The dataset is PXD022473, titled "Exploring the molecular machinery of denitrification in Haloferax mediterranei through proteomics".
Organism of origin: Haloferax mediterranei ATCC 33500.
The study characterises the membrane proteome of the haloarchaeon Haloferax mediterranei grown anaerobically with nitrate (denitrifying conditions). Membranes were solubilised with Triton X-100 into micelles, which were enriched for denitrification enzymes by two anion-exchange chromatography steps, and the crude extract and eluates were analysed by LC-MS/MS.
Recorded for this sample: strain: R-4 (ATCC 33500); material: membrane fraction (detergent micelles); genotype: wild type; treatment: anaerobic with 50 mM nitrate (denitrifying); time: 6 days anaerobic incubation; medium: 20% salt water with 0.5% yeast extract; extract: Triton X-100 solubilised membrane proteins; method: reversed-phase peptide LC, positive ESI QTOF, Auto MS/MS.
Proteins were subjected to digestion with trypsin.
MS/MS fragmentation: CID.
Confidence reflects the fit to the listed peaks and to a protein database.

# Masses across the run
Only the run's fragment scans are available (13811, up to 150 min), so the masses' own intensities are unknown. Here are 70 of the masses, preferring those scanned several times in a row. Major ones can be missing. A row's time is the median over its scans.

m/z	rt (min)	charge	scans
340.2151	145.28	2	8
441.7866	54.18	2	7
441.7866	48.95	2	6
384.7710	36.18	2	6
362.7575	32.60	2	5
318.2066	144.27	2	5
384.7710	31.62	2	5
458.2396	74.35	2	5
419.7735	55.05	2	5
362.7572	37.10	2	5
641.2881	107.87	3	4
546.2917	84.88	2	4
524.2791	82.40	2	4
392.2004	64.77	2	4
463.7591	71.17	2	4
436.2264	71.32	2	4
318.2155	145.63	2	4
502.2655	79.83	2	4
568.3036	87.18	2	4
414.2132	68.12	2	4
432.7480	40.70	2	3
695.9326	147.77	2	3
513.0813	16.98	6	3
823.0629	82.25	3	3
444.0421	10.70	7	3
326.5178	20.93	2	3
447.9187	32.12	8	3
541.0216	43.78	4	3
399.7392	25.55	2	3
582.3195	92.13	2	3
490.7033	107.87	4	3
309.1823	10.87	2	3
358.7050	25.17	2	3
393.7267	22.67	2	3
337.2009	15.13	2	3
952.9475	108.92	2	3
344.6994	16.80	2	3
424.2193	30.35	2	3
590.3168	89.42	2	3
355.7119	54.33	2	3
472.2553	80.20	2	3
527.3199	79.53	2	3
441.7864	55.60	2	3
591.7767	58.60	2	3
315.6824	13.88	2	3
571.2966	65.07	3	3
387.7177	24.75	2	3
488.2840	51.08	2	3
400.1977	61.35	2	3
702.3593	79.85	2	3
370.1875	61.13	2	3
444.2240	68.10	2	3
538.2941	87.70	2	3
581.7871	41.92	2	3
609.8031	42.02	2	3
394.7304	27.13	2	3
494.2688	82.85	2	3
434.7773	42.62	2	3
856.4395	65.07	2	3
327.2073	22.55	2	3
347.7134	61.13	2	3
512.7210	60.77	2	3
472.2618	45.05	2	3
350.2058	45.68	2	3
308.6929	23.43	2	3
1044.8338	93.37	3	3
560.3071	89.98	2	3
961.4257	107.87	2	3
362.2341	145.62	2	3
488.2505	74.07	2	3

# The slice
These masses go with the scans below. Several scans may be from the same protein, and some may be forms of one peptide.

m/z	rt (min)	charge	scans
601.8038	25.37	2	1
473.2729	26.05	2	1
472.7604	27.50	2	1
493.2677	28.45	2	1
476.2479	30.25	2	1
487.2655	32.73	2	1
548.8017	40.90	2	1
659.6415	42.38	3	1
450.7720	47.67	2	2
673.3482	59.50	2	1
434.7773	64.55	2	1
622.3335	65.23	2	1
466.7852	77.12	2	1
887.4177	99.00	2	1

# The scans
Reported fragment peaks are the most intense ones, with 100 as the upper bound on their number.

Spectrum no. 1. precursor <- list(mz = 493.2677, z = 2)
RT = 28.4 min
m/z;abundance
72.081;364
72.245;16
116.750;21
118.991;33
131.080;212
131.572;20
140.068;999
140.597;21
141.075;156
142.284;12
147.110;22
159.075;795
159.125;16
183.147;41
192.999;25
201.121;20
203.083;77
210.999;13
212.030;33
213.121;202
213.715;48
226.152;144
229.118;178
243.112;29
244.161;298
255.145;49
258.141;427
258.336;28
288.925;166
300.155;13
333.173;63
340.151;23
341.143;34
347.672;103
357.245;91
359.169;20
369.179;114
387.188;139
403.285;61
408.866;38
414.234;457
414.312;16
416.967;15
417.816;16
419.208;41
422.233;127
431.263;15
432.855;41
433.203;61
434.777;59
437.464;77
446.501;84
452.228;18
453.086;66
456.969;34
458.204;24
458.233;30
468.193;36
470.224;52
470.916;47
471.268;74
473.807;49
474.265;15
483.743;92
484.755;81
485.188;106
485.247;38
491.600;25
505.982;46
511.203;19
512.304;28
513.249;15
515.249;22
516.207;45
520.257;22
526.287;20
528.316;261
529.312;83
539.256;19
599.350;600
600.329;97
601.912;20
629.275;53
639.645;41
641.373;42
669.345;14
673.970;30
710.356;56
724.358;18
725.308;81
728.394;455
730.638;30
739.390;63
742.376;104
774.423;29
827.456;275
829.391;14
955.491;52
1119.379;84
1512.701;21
Likeliest peptide: SAVEAGNLPK
How sure: high
Source protein: Endoribonuclease L-PSP (tdcF, I3R1Q1)
Peak annotations: 72.081 [V immonium]; 131.080 [a2]; 159.075 [b2]; 229.118 [internal-VE]; 244.161 [y2]; 258.141 [b3]; 300.155 [internal-AVE]; 357.245 [y3]; 369.179 [b4-H2O]; 387.188 [b4]; 414.234 [y8++]; 458.233 [b5]; 484.755 [p-NH3++]; 515.249 [b6]; 528.316 [y5]; 599.350 [y6]; 724.358 [b8-H2O]; 728.394 [y7]; 742.376 [b8]; 827.456 [y8]

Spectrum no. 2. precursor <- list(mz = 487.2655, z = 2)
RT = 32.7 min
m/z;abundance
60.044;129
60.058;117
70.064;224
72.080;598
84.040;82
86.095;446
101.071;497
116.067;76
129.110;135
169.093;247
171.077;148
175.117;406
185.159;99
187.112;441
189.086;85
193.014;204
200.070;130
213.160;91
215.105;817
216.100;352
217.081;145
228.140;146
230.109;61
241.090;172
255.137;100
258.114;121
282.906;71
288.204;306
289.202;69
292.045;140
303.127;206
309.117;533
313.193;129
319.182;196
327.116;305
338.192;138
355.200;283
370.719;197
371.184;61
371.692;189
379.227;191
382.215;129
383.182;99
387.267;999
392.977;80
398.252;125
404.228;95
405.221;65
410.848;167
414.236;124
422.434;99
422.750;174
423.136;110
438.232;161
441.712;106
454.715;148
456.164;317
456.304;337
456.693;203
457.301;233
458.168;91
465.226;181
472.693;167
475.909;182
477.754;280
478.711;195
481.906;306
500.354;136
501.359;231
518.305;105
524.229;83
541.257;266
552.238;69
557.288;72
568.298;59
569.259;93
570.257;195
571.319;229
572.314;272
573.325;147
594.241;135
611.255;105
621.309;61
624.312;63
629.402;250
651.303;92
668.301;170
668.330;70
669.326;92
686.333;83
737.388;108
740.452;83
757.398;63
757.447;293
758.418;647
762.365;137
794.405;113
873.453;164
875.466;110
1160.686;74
Likeliest peptide: ESQEIVIR
How sure: fairly high
Source protein: Protein translation factor SUI1 homolog (tif1_1, I3R673)
Peak annotations: 60.044 [S immonium]; 72.080 [V immonium]; 86.095 [L/I immonium]; 101.071 [Q immonium]; 175.117 [y1]; 189.086 [a2]; 217.081 [b2]; 288.204 [y2]; 370.719 [y6-NH3++]; 379.227 [y6++]; 387.267 [y3]; 414.236 [y7-NH3++]; 422.750 [y7++]; 456.164 [b4-H2O]; 500.354 [y4]; 569.259 [b5-H2O]; 629.402 [y5]; 668.330 [b6-H2O]; 686.333 [b6]; 757.447 [y6]

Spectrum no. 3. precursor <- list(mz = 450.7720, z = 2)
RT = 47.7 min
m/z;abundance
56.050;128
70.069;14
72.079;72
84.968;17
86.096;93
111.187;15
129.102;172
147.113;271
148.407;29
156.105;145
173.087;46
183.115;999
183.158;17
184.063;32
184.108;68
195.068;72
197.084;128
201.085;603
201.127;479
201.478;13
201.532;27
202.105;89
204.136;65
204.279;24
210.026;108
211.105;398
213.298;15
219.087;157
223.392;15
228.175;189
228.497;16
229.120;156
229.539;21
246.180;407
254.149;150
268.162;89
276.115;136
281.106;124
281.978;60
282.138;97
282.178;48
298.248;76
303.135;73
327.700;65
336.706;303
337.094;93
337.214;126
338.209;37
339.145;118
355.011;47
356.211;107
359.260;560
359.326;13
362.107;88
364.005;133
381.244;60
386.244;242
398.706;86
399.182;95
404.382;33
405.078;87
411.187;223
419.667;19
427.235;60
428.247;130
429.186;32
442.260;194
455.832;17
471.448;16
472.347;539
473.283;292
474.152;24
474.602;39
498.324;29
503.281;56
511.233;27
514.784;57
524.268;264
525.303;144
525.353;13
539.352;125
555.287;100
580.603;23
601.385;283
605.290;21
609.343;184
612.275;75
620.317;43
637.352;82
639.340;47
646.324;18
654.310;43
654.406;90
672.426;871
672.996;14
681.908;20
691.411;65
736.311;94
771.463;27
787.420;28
Likeliest peptide: EVAELIVK
How sure: high
Source protein: Serine hydroxymethyltransferase (glyA, A0A059TY94)
Peak annotations: 72.079 [V immonium]; 86.096 [L/I immonium]; 129.102 [y1-H2O]; 147.113 [y1]; 201.127 [a2]; 211.105 [b2-H2O]; 229.120 [b2]; 246.180 [y2]; 359.260 [y3]; 411.187 [b4-H2O]; 442.260 [p-NH3++]; 472.347 [y4]; 524.268 [b5-H2O]; 601.385 [y5]; 637.352 [b6-H2O]; 654.406 [y6-H2O]; 672.426 [y6]

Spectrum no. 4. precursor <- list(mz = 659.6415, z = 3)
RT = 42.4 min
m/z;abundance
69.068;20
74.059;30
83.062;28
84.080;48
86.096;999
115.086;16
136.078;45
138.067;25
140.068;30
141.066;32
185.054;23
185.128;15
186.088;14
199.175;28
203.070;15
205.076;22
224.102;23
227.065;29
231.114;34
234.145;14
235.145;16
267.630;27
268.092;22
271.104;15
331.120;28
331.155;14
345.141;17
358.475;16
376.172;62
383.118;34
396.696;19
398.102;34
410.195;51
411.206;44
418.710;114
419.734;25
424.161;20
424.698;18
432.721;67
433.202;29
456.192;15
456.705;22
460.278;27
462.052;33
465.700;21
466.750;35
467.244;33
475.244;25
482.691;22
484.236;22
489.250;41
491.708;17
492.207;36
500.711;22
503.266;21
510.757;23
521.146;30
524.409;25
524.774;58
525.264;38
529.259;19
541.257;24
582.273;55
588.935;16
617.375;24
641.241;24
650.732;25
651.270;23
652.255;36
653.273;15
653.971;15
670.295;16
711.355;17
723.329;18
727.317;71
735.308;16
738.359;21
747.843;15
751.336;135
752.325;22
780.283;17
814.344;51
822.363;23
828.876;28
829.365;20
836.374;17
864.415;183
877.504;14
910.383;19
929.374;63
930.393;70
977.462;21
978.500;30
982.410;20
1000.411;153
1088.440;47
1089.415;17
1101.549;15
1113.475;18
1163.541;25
Likeliest peptide: LVHDN[+0.9840]GNIIADSGEGYSSK
How sure: medium
Could also be: LVHDNGN[+0.9840]IIADSGEGYSSK, very low
Positional isomers that this scan does not fully resolve.
Source protein: DUF1508 domain-containing protein (HFX_2916, I3R8M6)
Peak annotations under the best match: 74.059 [y1++]; 84.080 [K-NH3 immonium]; 86.096 [L/I immonium]; 136.078 [Y immonium]; 185.128 [internal-IA]; 234.145 [y2]; 331.120 [internal-ADSG]; 376.172 [b7++]; 432.721 [b8++]; 456.192 [y9-H2O++]; 484.236 [y4]; 489.250 [b9++]; 491.708 [y10-H2O++]; 492.207 [y10-NH3++]; 500.711 [y10++]; 524.774 [b10++]; 541.257 [y5]; 582.273 [b11++]; 653.273 [y6-NH3]; 653.971 [p-NH3+++]; 670.295 [y6]; 727.317 [y7]; 747.843 [y15-H2O++]; 751.336 [b7]; 814.344 [y8]; 828.876 [b16++]; 864.415 [b8]; 929.374 [y9]; 982.410 [y10-H2O]; 1000.411 [y10]; 1113.475 [y11]; 1163.541 [b11]

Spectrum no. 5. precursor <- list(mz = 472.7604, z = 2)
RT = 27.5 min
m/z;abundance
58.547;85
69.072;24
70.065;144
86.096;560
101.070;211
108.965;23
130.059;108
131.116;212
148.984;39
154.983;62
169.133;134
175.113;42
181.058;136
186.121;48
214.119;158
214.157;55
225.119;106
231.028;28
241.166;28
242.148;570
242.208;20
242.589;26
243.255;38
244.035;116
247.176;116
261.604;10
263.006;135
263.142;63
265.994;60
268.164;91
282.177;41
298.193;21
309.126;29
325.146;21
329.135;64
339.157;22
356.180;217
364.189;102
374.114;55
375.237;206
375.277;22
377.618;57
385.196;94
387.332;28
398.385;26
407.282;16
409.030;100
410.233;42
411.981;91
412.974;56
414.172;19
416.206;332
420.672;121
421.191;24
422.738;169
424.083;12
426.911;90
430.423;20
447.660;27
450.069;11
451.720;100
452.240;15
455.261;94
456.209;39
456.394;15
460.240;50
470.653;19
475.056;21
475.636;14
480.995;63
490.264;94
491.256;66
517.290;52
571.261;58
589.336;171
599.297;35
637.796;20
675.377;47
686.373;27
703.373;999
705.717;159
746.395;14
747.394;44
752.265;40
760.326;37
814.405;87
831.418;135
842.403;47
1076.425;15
Likeliest peptide: IQNVDISR
How sure: high
Source protein: Membrane protein (HFX_0949, I3R358)
Peak annotations: 86.096 [L/I immonium]; 101.070 [Q immonium]; 214.157 [a2]; 242.148 [b2]; 375.237 [y3]; 455.261 [b4]; 490.264 [y4]; 589.336 [y5]; 703.373 [y6]; 814.405 [y7-NH3]; 831.418 [y7]

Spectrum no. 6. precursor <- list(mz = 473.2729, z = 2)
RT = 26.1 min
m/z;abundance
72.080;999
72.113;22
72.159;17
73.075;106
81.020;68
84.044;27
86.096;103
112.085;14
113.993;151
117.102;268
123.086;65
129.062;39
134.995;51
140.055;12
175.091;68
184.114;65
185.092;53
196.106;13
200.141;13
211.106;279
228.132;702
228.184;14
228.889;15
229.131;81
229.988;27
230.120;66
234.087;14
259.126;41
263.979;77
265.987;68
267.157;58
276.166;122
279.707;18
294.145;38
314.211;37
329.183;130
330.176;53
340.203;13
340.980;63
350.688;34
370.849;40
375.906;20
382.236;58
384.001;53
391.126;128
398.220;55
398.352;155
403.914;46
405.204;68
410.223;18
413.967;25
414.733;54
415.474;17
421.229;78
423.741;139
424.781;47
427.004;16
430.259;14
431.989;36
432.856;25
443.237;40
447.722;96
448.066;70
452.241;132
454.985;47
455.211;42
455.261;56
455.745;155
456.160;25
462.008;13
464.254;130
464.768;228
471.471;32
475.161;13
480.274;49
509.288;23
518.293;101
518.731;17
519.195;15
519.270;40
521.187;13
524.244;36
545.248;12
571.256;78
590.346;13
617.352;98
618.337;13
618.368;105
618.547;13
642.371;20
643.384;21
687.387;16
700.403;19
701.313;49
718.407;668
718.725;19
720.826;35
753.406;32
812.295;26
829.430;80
Likeliest peptide: VQTVIETR
How sure: high
Source protein: Membrane protein (HFX_0949, I3R358)
Peak annotations: 72.080 [V immonium]; 84.044 [E-H2O immonium]; 86.096 [L/I immonium]; 200.141 [a2]; 211.106 [b2-NH3]; 228.132 [b2]; 276.166 [y2]; 329.183 [b3]; 405.204 [y3]; 414.733 [y7-H2O++]; 423.741 [y7++]; 464.768 [p-NH3++]; 518.293 [y4]; 617.352 [y5]; 700.403 [y6-H2O]; 718.407 [y6]; 753.406 [b7-H2O]; 829.430 [y7-NH3]

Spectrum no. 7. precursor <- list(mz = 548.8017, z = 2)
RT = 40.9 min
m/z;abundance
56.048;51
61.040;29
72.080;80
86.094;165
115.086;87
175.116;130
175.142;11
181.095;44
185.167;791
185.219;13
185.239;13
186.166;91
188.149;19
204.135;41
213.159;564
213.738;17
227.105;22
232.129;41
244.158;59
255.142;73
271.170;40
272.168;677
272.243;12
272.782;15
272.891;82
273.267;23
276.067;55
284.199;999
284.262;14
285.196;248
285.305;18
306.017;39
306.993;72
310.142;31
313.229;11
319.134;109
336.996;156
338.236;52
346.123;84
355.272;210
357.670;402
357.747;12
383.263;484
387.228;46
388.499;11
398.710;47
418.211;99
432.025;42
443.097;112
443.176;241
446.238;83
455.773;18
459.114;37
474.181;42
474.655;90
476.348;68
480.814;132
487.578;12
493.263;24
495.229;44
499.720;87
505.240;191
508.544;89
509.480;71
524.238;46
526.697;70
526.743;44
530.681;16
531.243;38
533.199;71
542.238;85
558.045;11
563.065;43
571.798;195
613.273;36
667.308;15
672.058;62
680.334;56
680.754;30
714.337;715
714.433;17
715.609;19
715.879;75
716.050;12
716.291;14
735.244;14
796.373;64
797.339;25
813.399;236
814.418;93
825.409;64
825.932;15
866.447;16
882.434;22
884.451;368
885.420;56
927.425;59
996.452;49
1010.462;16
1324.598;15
Likeliest peptide: VIAVPTEDPR
How sure: high
Source protein: Inorganic pyrophosphatase (ppa, I3R2F0)
Peak annotations: 72.080 [V immonium]; 86.094 [L/I immonium]; 175.116 [y1]; 185.167 [a2]; 213.159 [b2]; 255.142 [y2-NH3]; 272.168 [y2]; 284.199 [b3]; 346.123 [internal-TED]; 357.670 [y6++]; 383.263 [b4]; 443.176 [internal-PTED]; 714.337 [y6]; 796.373 [y7-NH3]; 813.399 [y7]; 866.447 [y8-H2O]; 884.451 [y8]

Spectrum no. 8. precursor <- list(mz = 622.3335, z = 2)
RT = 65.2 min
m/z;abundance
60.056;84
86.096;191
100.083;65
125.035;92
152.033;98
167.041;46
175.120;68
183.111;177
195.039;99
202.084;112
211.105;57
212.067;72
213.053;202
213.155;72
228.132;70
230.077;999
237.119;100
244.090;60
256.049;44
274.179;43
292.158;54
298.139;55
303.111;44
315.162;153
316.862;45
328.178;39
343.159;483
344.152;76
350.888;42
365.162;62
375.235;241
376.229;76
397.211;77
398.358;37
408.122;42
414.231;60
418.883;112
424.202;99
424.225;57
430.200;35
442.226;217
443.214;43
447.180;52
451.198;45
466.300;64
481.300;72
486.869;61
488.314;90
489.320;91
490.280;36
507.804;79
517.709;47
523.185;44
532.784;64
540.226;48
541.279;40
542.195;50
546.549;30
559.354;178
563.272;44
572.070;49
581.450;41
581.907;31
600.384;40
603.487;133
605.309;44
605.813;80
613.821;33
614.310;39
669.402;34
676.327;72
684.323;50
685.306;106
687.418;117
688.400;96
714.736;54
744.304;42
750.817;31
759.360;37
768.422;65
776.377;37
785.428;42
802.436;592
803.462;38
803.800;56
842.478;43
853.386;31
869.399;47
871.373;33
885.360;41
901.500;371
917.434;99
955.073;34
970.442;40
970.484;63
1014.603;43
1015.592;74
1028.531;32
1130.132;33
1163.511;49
Likeliest peptide: DNLVDQALTVR
How sure: high
Source protein: Uncharacterized protein (HFX_2086, I3R6B7)
Peak annotations: 86.096 [L/I immonium]; 175.120 [y1]; 202.084 [a2]; 212.067 [b2-H2O]; 213.053 [b2-NH3]; 228.132 [internal-NL]; 230.077 [b2]; 244.090 [internal-DQ]; 315.162 [a3]; 343.159 [b3]; 375.235 [y3]; 414.231 [a4]; 424.225 [b4-H2O]; 442.226 [b4]; 488.314 [y4]; 507.804 [y9++]; 540.226 [b5-NH3]; 559.354 [y5]; 613.821 [p-NH3++]; 669.402 [y6-H2O]; 685.306 [b6]; 687.418 [y6]; 785.428 [y7-NH3]; 802.436 [y7]; 901.500 [y8]; 970.484 [b9]; 1014.603 [y9]

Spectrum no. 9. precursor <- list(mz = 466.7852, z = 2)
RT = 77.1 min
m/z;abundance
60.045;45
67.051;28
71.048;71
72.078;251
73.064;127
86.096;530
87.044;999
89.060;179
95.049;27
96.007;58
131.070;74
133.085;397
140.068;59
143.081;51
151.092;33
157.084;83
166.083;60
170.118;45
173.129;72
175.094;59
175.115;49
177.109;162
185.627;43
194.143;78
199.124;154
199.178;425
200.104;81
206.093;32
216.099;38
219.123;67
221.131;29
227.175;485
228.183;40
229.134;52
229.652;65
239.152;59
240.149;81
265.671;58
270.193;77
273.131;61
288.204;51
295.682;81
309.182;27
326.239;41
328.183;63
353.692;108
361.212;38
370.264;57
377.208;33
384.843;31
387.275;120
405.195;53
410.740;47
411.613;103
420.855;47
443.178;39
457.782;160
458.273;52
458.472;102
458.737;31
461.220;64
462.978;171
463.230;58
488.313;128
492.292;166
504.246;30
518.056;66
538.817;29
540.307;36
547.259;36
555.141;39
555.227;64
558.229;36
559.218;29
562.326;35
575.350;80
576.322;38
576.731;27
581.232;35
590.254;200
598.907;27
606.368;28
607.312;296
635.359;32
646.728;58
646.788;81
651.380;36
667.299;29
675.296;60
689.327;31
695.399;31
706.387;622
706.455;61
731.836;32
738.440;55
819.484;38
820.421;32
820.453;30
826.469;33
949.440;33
Likeliest peptide: LLVDGFLR
How sure: fairly high
Source protein: MaoC family dehydratase (maoC3, I3R8L1)
Peak annotations: 72.078 [V immonium]; 86.096 [L/I immonium]; 199.178 [a2]; 227.175 [b2]; 270.193 [y2-H2O]; 288.204 [y2]; 326.239 [b3]; 328.183 [internal-LVD]; 353.692 [y6++]; 457.782 [p-H2O++]; 458.273 [p-NH3++]; 492.292 [y4]; 607.312 [y5]; 706.387 [y6]; 819.484 [y7]

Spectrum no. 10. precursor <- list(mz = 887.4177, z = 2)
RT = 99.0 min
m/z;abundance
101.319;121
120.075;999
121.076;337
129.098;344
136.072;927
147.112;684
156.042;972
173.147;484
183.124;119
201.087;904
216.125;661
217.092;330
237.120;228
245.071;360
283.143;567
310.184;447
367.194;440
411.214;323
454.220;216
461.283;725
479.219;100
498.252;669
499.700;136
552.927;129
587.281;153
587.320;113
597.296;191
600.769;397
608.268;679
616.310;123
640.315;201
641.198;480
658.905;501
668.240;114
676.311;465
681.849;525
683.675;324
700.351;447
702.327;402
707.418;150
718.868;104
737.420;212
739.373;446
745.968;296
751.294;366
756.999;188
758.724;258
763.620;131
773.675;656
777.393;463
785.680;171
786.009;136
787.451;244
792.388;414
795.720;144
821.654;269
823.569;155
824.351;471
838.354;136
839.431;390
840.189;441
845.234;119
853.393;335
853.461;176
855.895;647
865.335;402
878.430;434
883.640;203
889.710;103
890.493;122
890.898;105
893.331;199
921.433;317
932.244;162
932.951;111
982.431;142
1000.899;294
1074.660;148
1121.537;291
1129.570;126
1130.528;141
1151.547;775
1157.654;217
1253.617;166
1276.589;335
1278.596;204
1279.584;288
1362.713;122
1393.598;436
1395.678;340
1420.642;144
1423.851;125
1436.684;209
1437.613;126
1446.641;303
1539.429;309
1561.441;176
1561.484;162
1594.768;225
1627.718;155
Likeliest peptide: [-17.0265]-QLRDEIDEFFSTYK
How sure: fairly high
Source protein: Inorganic pyrophosphatase (ppa, I3R2F0)
Peak annotations: 147.112 [y1]; 411.214 [y3]; 479.219 [b4-NH3]; 498.252 [y4]; 608.268 [b5-NH3]; 792.388 [y6]; 853.393 [b7]; 878.430 [p-H2O++]; 921.433 [y7]; 982.431 [b8]; 1276.589 [b10]; 1278.596 [y10]; 1393.598 [y11]; 1446.641 [b12-H2O]; 1627.718 [b13]

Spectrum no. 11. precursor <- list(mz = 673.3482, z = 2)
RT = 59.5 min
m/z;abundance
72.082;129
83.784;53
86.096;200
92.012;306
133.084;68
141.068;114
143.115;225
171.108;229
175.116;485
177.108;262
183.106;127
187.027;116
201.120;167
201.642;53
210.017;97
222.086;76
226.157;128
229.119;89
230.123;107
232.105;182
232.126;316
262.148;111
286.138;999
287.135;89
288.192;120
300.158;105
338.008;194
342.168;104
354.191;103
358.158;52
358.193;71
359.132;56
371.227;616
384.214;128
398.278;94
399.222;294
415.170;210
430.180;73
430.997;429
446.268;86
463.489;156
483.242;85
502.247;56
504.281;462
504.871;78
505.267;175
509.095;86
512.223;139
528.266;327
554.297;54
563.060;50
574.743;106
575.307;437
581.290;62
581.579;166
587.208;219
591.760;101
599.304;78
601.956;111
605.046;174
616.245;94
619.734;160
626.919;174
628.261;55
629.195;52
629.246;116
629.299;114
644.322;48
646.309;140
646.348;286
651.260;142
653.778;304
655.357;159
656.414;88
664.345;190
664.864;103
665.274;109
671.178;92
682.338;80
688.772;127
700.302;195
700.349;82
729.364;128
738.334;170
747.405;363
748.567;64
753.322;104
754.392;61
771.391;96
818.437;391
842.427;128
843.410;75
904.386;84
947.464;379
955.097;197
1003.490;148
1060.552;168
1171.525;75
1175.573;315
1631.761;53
Likeliest peptide: AVDIEATAASELR
How sure: high
Source protein: Membrane protein (HFX_0949, I3R358)
Peak annotations: 72.082 [V immonium]; 86.096 [L/I immonium]; 143.115 [a2]; 175.116 [y1]; 286.138 [b3]; 358.158 [internal-DIE]; 371.227 [a4]; 399.222 [b4]; 504.281 [y4]; 528.266 [b5]; 575.307 [y5]; 581.290 [b6-H2O]; 599.304 [b6]; 646.348 [y6]; 664.345 [p-H2O++]; 682.338 [b7-H2O]; 700.349 [b7]; 747.405 [y7]; 771.391 [b8]; 818.437 [y8]; 842.427 [b9]; 947.464 [y9]; 1060.552 [y10]; 1175.573 [y11]

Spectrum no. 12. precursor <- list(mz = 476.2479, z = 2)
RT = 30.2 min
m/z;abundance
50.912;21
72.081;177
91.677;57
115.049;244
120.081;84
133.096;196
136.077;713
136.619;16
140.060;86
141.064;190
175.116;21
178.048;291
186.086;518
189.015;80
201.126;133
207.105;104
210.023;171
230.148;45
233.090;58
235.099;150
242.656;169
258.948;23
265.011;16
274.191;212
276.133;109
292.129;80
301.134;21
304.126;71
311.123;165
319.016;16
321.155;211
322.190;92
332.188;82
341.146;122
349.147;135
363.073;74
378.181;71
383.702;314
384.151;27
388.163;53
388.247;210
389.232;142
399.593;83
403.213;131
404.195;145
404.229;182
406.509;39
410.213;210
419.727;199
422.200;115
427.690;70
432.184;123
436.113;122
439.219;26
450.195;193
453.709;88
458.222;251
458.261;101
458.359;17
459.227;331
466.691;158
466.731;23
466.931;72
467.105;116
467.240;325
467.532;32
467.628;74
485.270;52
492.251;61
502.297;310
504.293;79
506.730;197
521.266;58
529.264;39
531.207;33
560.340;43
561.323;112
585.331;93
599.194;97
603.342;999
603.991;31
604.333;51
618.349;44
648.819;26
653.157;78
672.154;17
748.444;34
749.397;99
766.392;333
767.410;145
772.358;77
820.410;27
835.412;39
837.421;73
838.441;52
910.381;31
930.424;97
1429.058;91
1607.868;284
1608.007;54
Likeliest peptide: GGAYTVEVR
How sure: high
Source protein: Uncharacterized protein (HFX_2086, I3R6B7)
Peak annotations: 72.081 [V immonium]; 115.049 [b2]; 136.077 [Y immonium]; 175.116 [y1]; 186.086 [b3]; 274.191 [y2]; 292.129 [internal-GAY]; 321.155 [a4]; 349.147 [b4]; 383.702 [y6++]; 410.213 [y7-H2O++]; 422.200 [a5]; 432.184 [b5-H2O]; 439.219 [y8-NH3++]; 450.195 [b5]; 467.240 [p-H2O++]; 485.270 [y4-NH3]; 502.297 [y4]; 585.331 [y5-H2O]; 603.342 [y5]; 766.392 [y6]; 820.410 [y7-NH3]

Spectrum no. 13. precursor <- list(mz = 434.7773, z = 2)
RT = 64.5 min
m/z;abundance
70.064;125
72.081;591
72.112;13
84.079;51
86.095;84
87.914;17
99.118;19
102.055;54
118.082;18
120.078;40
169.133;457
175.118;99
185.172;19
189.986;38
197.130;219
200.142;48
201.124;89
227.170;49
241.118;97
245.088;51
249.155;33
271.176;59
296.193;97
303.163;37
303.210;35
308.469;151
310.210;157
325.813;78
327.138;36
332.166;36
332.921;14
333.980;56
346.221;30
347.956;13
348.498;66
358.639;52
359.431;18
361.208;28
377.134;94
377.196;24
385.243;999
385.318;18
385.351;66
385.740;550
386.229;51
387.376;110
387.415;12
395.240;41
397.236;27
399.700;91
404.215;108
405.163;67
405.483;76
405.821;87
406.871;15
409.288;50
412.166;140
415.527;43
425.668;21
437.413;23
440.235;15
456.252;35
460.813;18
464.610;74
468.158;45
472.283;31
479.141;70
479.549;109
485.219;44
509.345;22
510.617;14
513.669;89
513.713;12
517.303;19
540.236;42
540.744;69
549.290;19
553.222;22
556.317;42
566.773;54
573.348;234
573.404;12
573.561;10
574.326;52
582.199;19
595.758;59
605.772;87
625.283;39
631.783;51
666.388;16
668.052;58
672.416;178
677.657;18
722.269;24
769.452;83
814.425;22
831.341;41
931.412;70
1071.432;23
Likeliest peptide: VPVIVWR
How sure: very low
Source protein: Uncharacterized protein (BM92_11250, M0IW93), if the peptide is right
Peak annotations: 70.064 [P immonium]; 72.081 [V immonium]; 86.095 [L/I immonium]; 169.133 [a2]; 175.118 [y1]; 197.130 [b2]; 296.193 [b3]; 310.210 [internal-PVI]; 385.243 [y6++]; 409.288 [b4]; 556.317 [y4-NH3]; 573.348 [y4]; 672.416 [y5]

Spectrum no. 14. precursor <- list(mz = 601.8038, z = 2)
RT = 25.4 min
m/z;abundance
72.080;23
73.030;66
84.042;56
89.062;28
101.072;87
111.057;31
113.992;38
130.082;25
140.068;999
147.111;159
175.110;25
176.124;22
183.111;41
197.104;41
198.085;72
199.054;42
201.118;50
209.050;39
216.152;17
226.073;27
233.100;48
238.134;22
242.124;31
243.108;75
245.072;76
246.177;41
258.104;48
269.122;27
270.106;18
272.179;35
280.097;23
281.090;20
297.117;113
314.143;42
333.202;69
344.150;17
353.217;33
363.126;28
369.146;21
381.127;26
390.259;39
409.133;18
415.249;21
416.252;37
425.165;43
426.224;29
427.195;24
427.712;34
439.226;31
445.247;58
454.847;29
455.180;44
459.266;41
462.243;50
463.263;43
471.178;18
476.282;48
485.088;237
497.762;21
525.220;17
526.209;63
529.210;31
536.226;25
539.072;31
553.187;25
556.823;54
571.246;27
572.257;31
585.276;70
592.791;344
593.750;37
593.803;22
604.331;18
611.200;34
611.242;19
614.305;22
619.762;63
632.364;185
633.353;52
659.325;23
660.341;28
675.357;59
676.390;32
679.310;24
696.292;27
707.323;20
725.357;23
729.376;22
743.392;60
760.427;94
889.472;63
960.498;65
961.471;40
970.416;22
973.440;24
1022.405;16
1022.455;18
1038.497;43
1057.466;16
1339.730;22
Likeliest peptide: QNAEQGIESVK
How sure: high
Source protein: DUF1508 domain-containing protein (HFX_2916, I3R8M6)
Peak annotations: 72.080 [V immonium]; 101.072 [a1]; 147.111 [y1]; 243.108 [b2]; 246.177 [y2]; 297.117 [b3-NH3]; 314.143 [b3]; 571.246 [b5]; 592.791 [p-H2O++]; 611.242 [b6-NH3]; 632.364 [y6]; 743.392 [y7-NH3]; 760.427 [y7]; 889.472 [y8]; 960.498 [y9]; 1038.497 [b10-H2O]

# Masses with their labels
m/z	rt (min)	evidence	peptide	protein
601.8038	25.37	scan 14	QNAEQGIESVK	DUF1508 domain-containing protein (I3R8M6)
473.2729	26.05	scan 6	VQTVIETR	Membrane protein (I3R358)
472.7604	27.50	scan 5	IQNVDISR	Membrane protein (I3R358)
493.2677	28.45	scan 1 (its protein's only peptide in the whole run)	SAVEAGNLPK	tdcF (rests on one peptide)
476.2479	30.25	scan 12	GGAYTVEVR	Uncharacterized protein (I3R6B7)
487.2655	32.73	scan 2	ESQEIVIR	Protein translation factor SUI1 homolog (I3R673)
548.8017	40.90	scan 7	VIAVPTEDPR	ppa
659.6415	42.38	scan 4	LVHDN[+0.9840]GNIIADSGEGYSSK (site uncertain)	DUF1508 domain-containing protein (I3R8M6)
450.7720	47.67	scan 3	EVAELIVK	glyA
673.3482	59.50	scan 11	AVDIEATAASELR	Membrane protein (I3R358)
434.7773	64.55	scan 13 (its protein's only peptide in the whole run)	VPVIVWR (only a guess)	Uncharacterized protein (M0IW93), if the peptide is right (rests on one peptide)
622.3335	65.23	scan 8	DNLVDQALTVR	Uncharacterized protein (I3R6B7)
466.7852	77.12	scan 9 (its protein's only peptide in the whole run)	LLVDGFLR	maoC3 (rests on one peptide)
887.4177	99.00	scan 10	[-17.0265]-QLRDEIDEFFSTYK	ppa

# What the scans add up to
- Scans 4 and 14: 2 peptides of DUF1508 domain-containing protein (HFX_2916, I3R8M6). These scans cover residues 19-48 of its 59 residues.
- Scans 5, 6 and 11: 3 peptides of Membrane protein (HFX_0949, I3R358). These scans cover residues 94-101, 429-436 and 465-477 of its 646 residues.
- Scans 7 and 10: 2 peptides of Inorganic pyrophosphatase (ppa, I3R2F0). These scans cover residues 107-116 and 129-142 of its 177 residues.
- Scans 8 and 12: 2 peptides of Uncharacterized protein (HFX_2086, I3R6B7). These scans cover residues 276-286 and 547-555 of its 732 residues.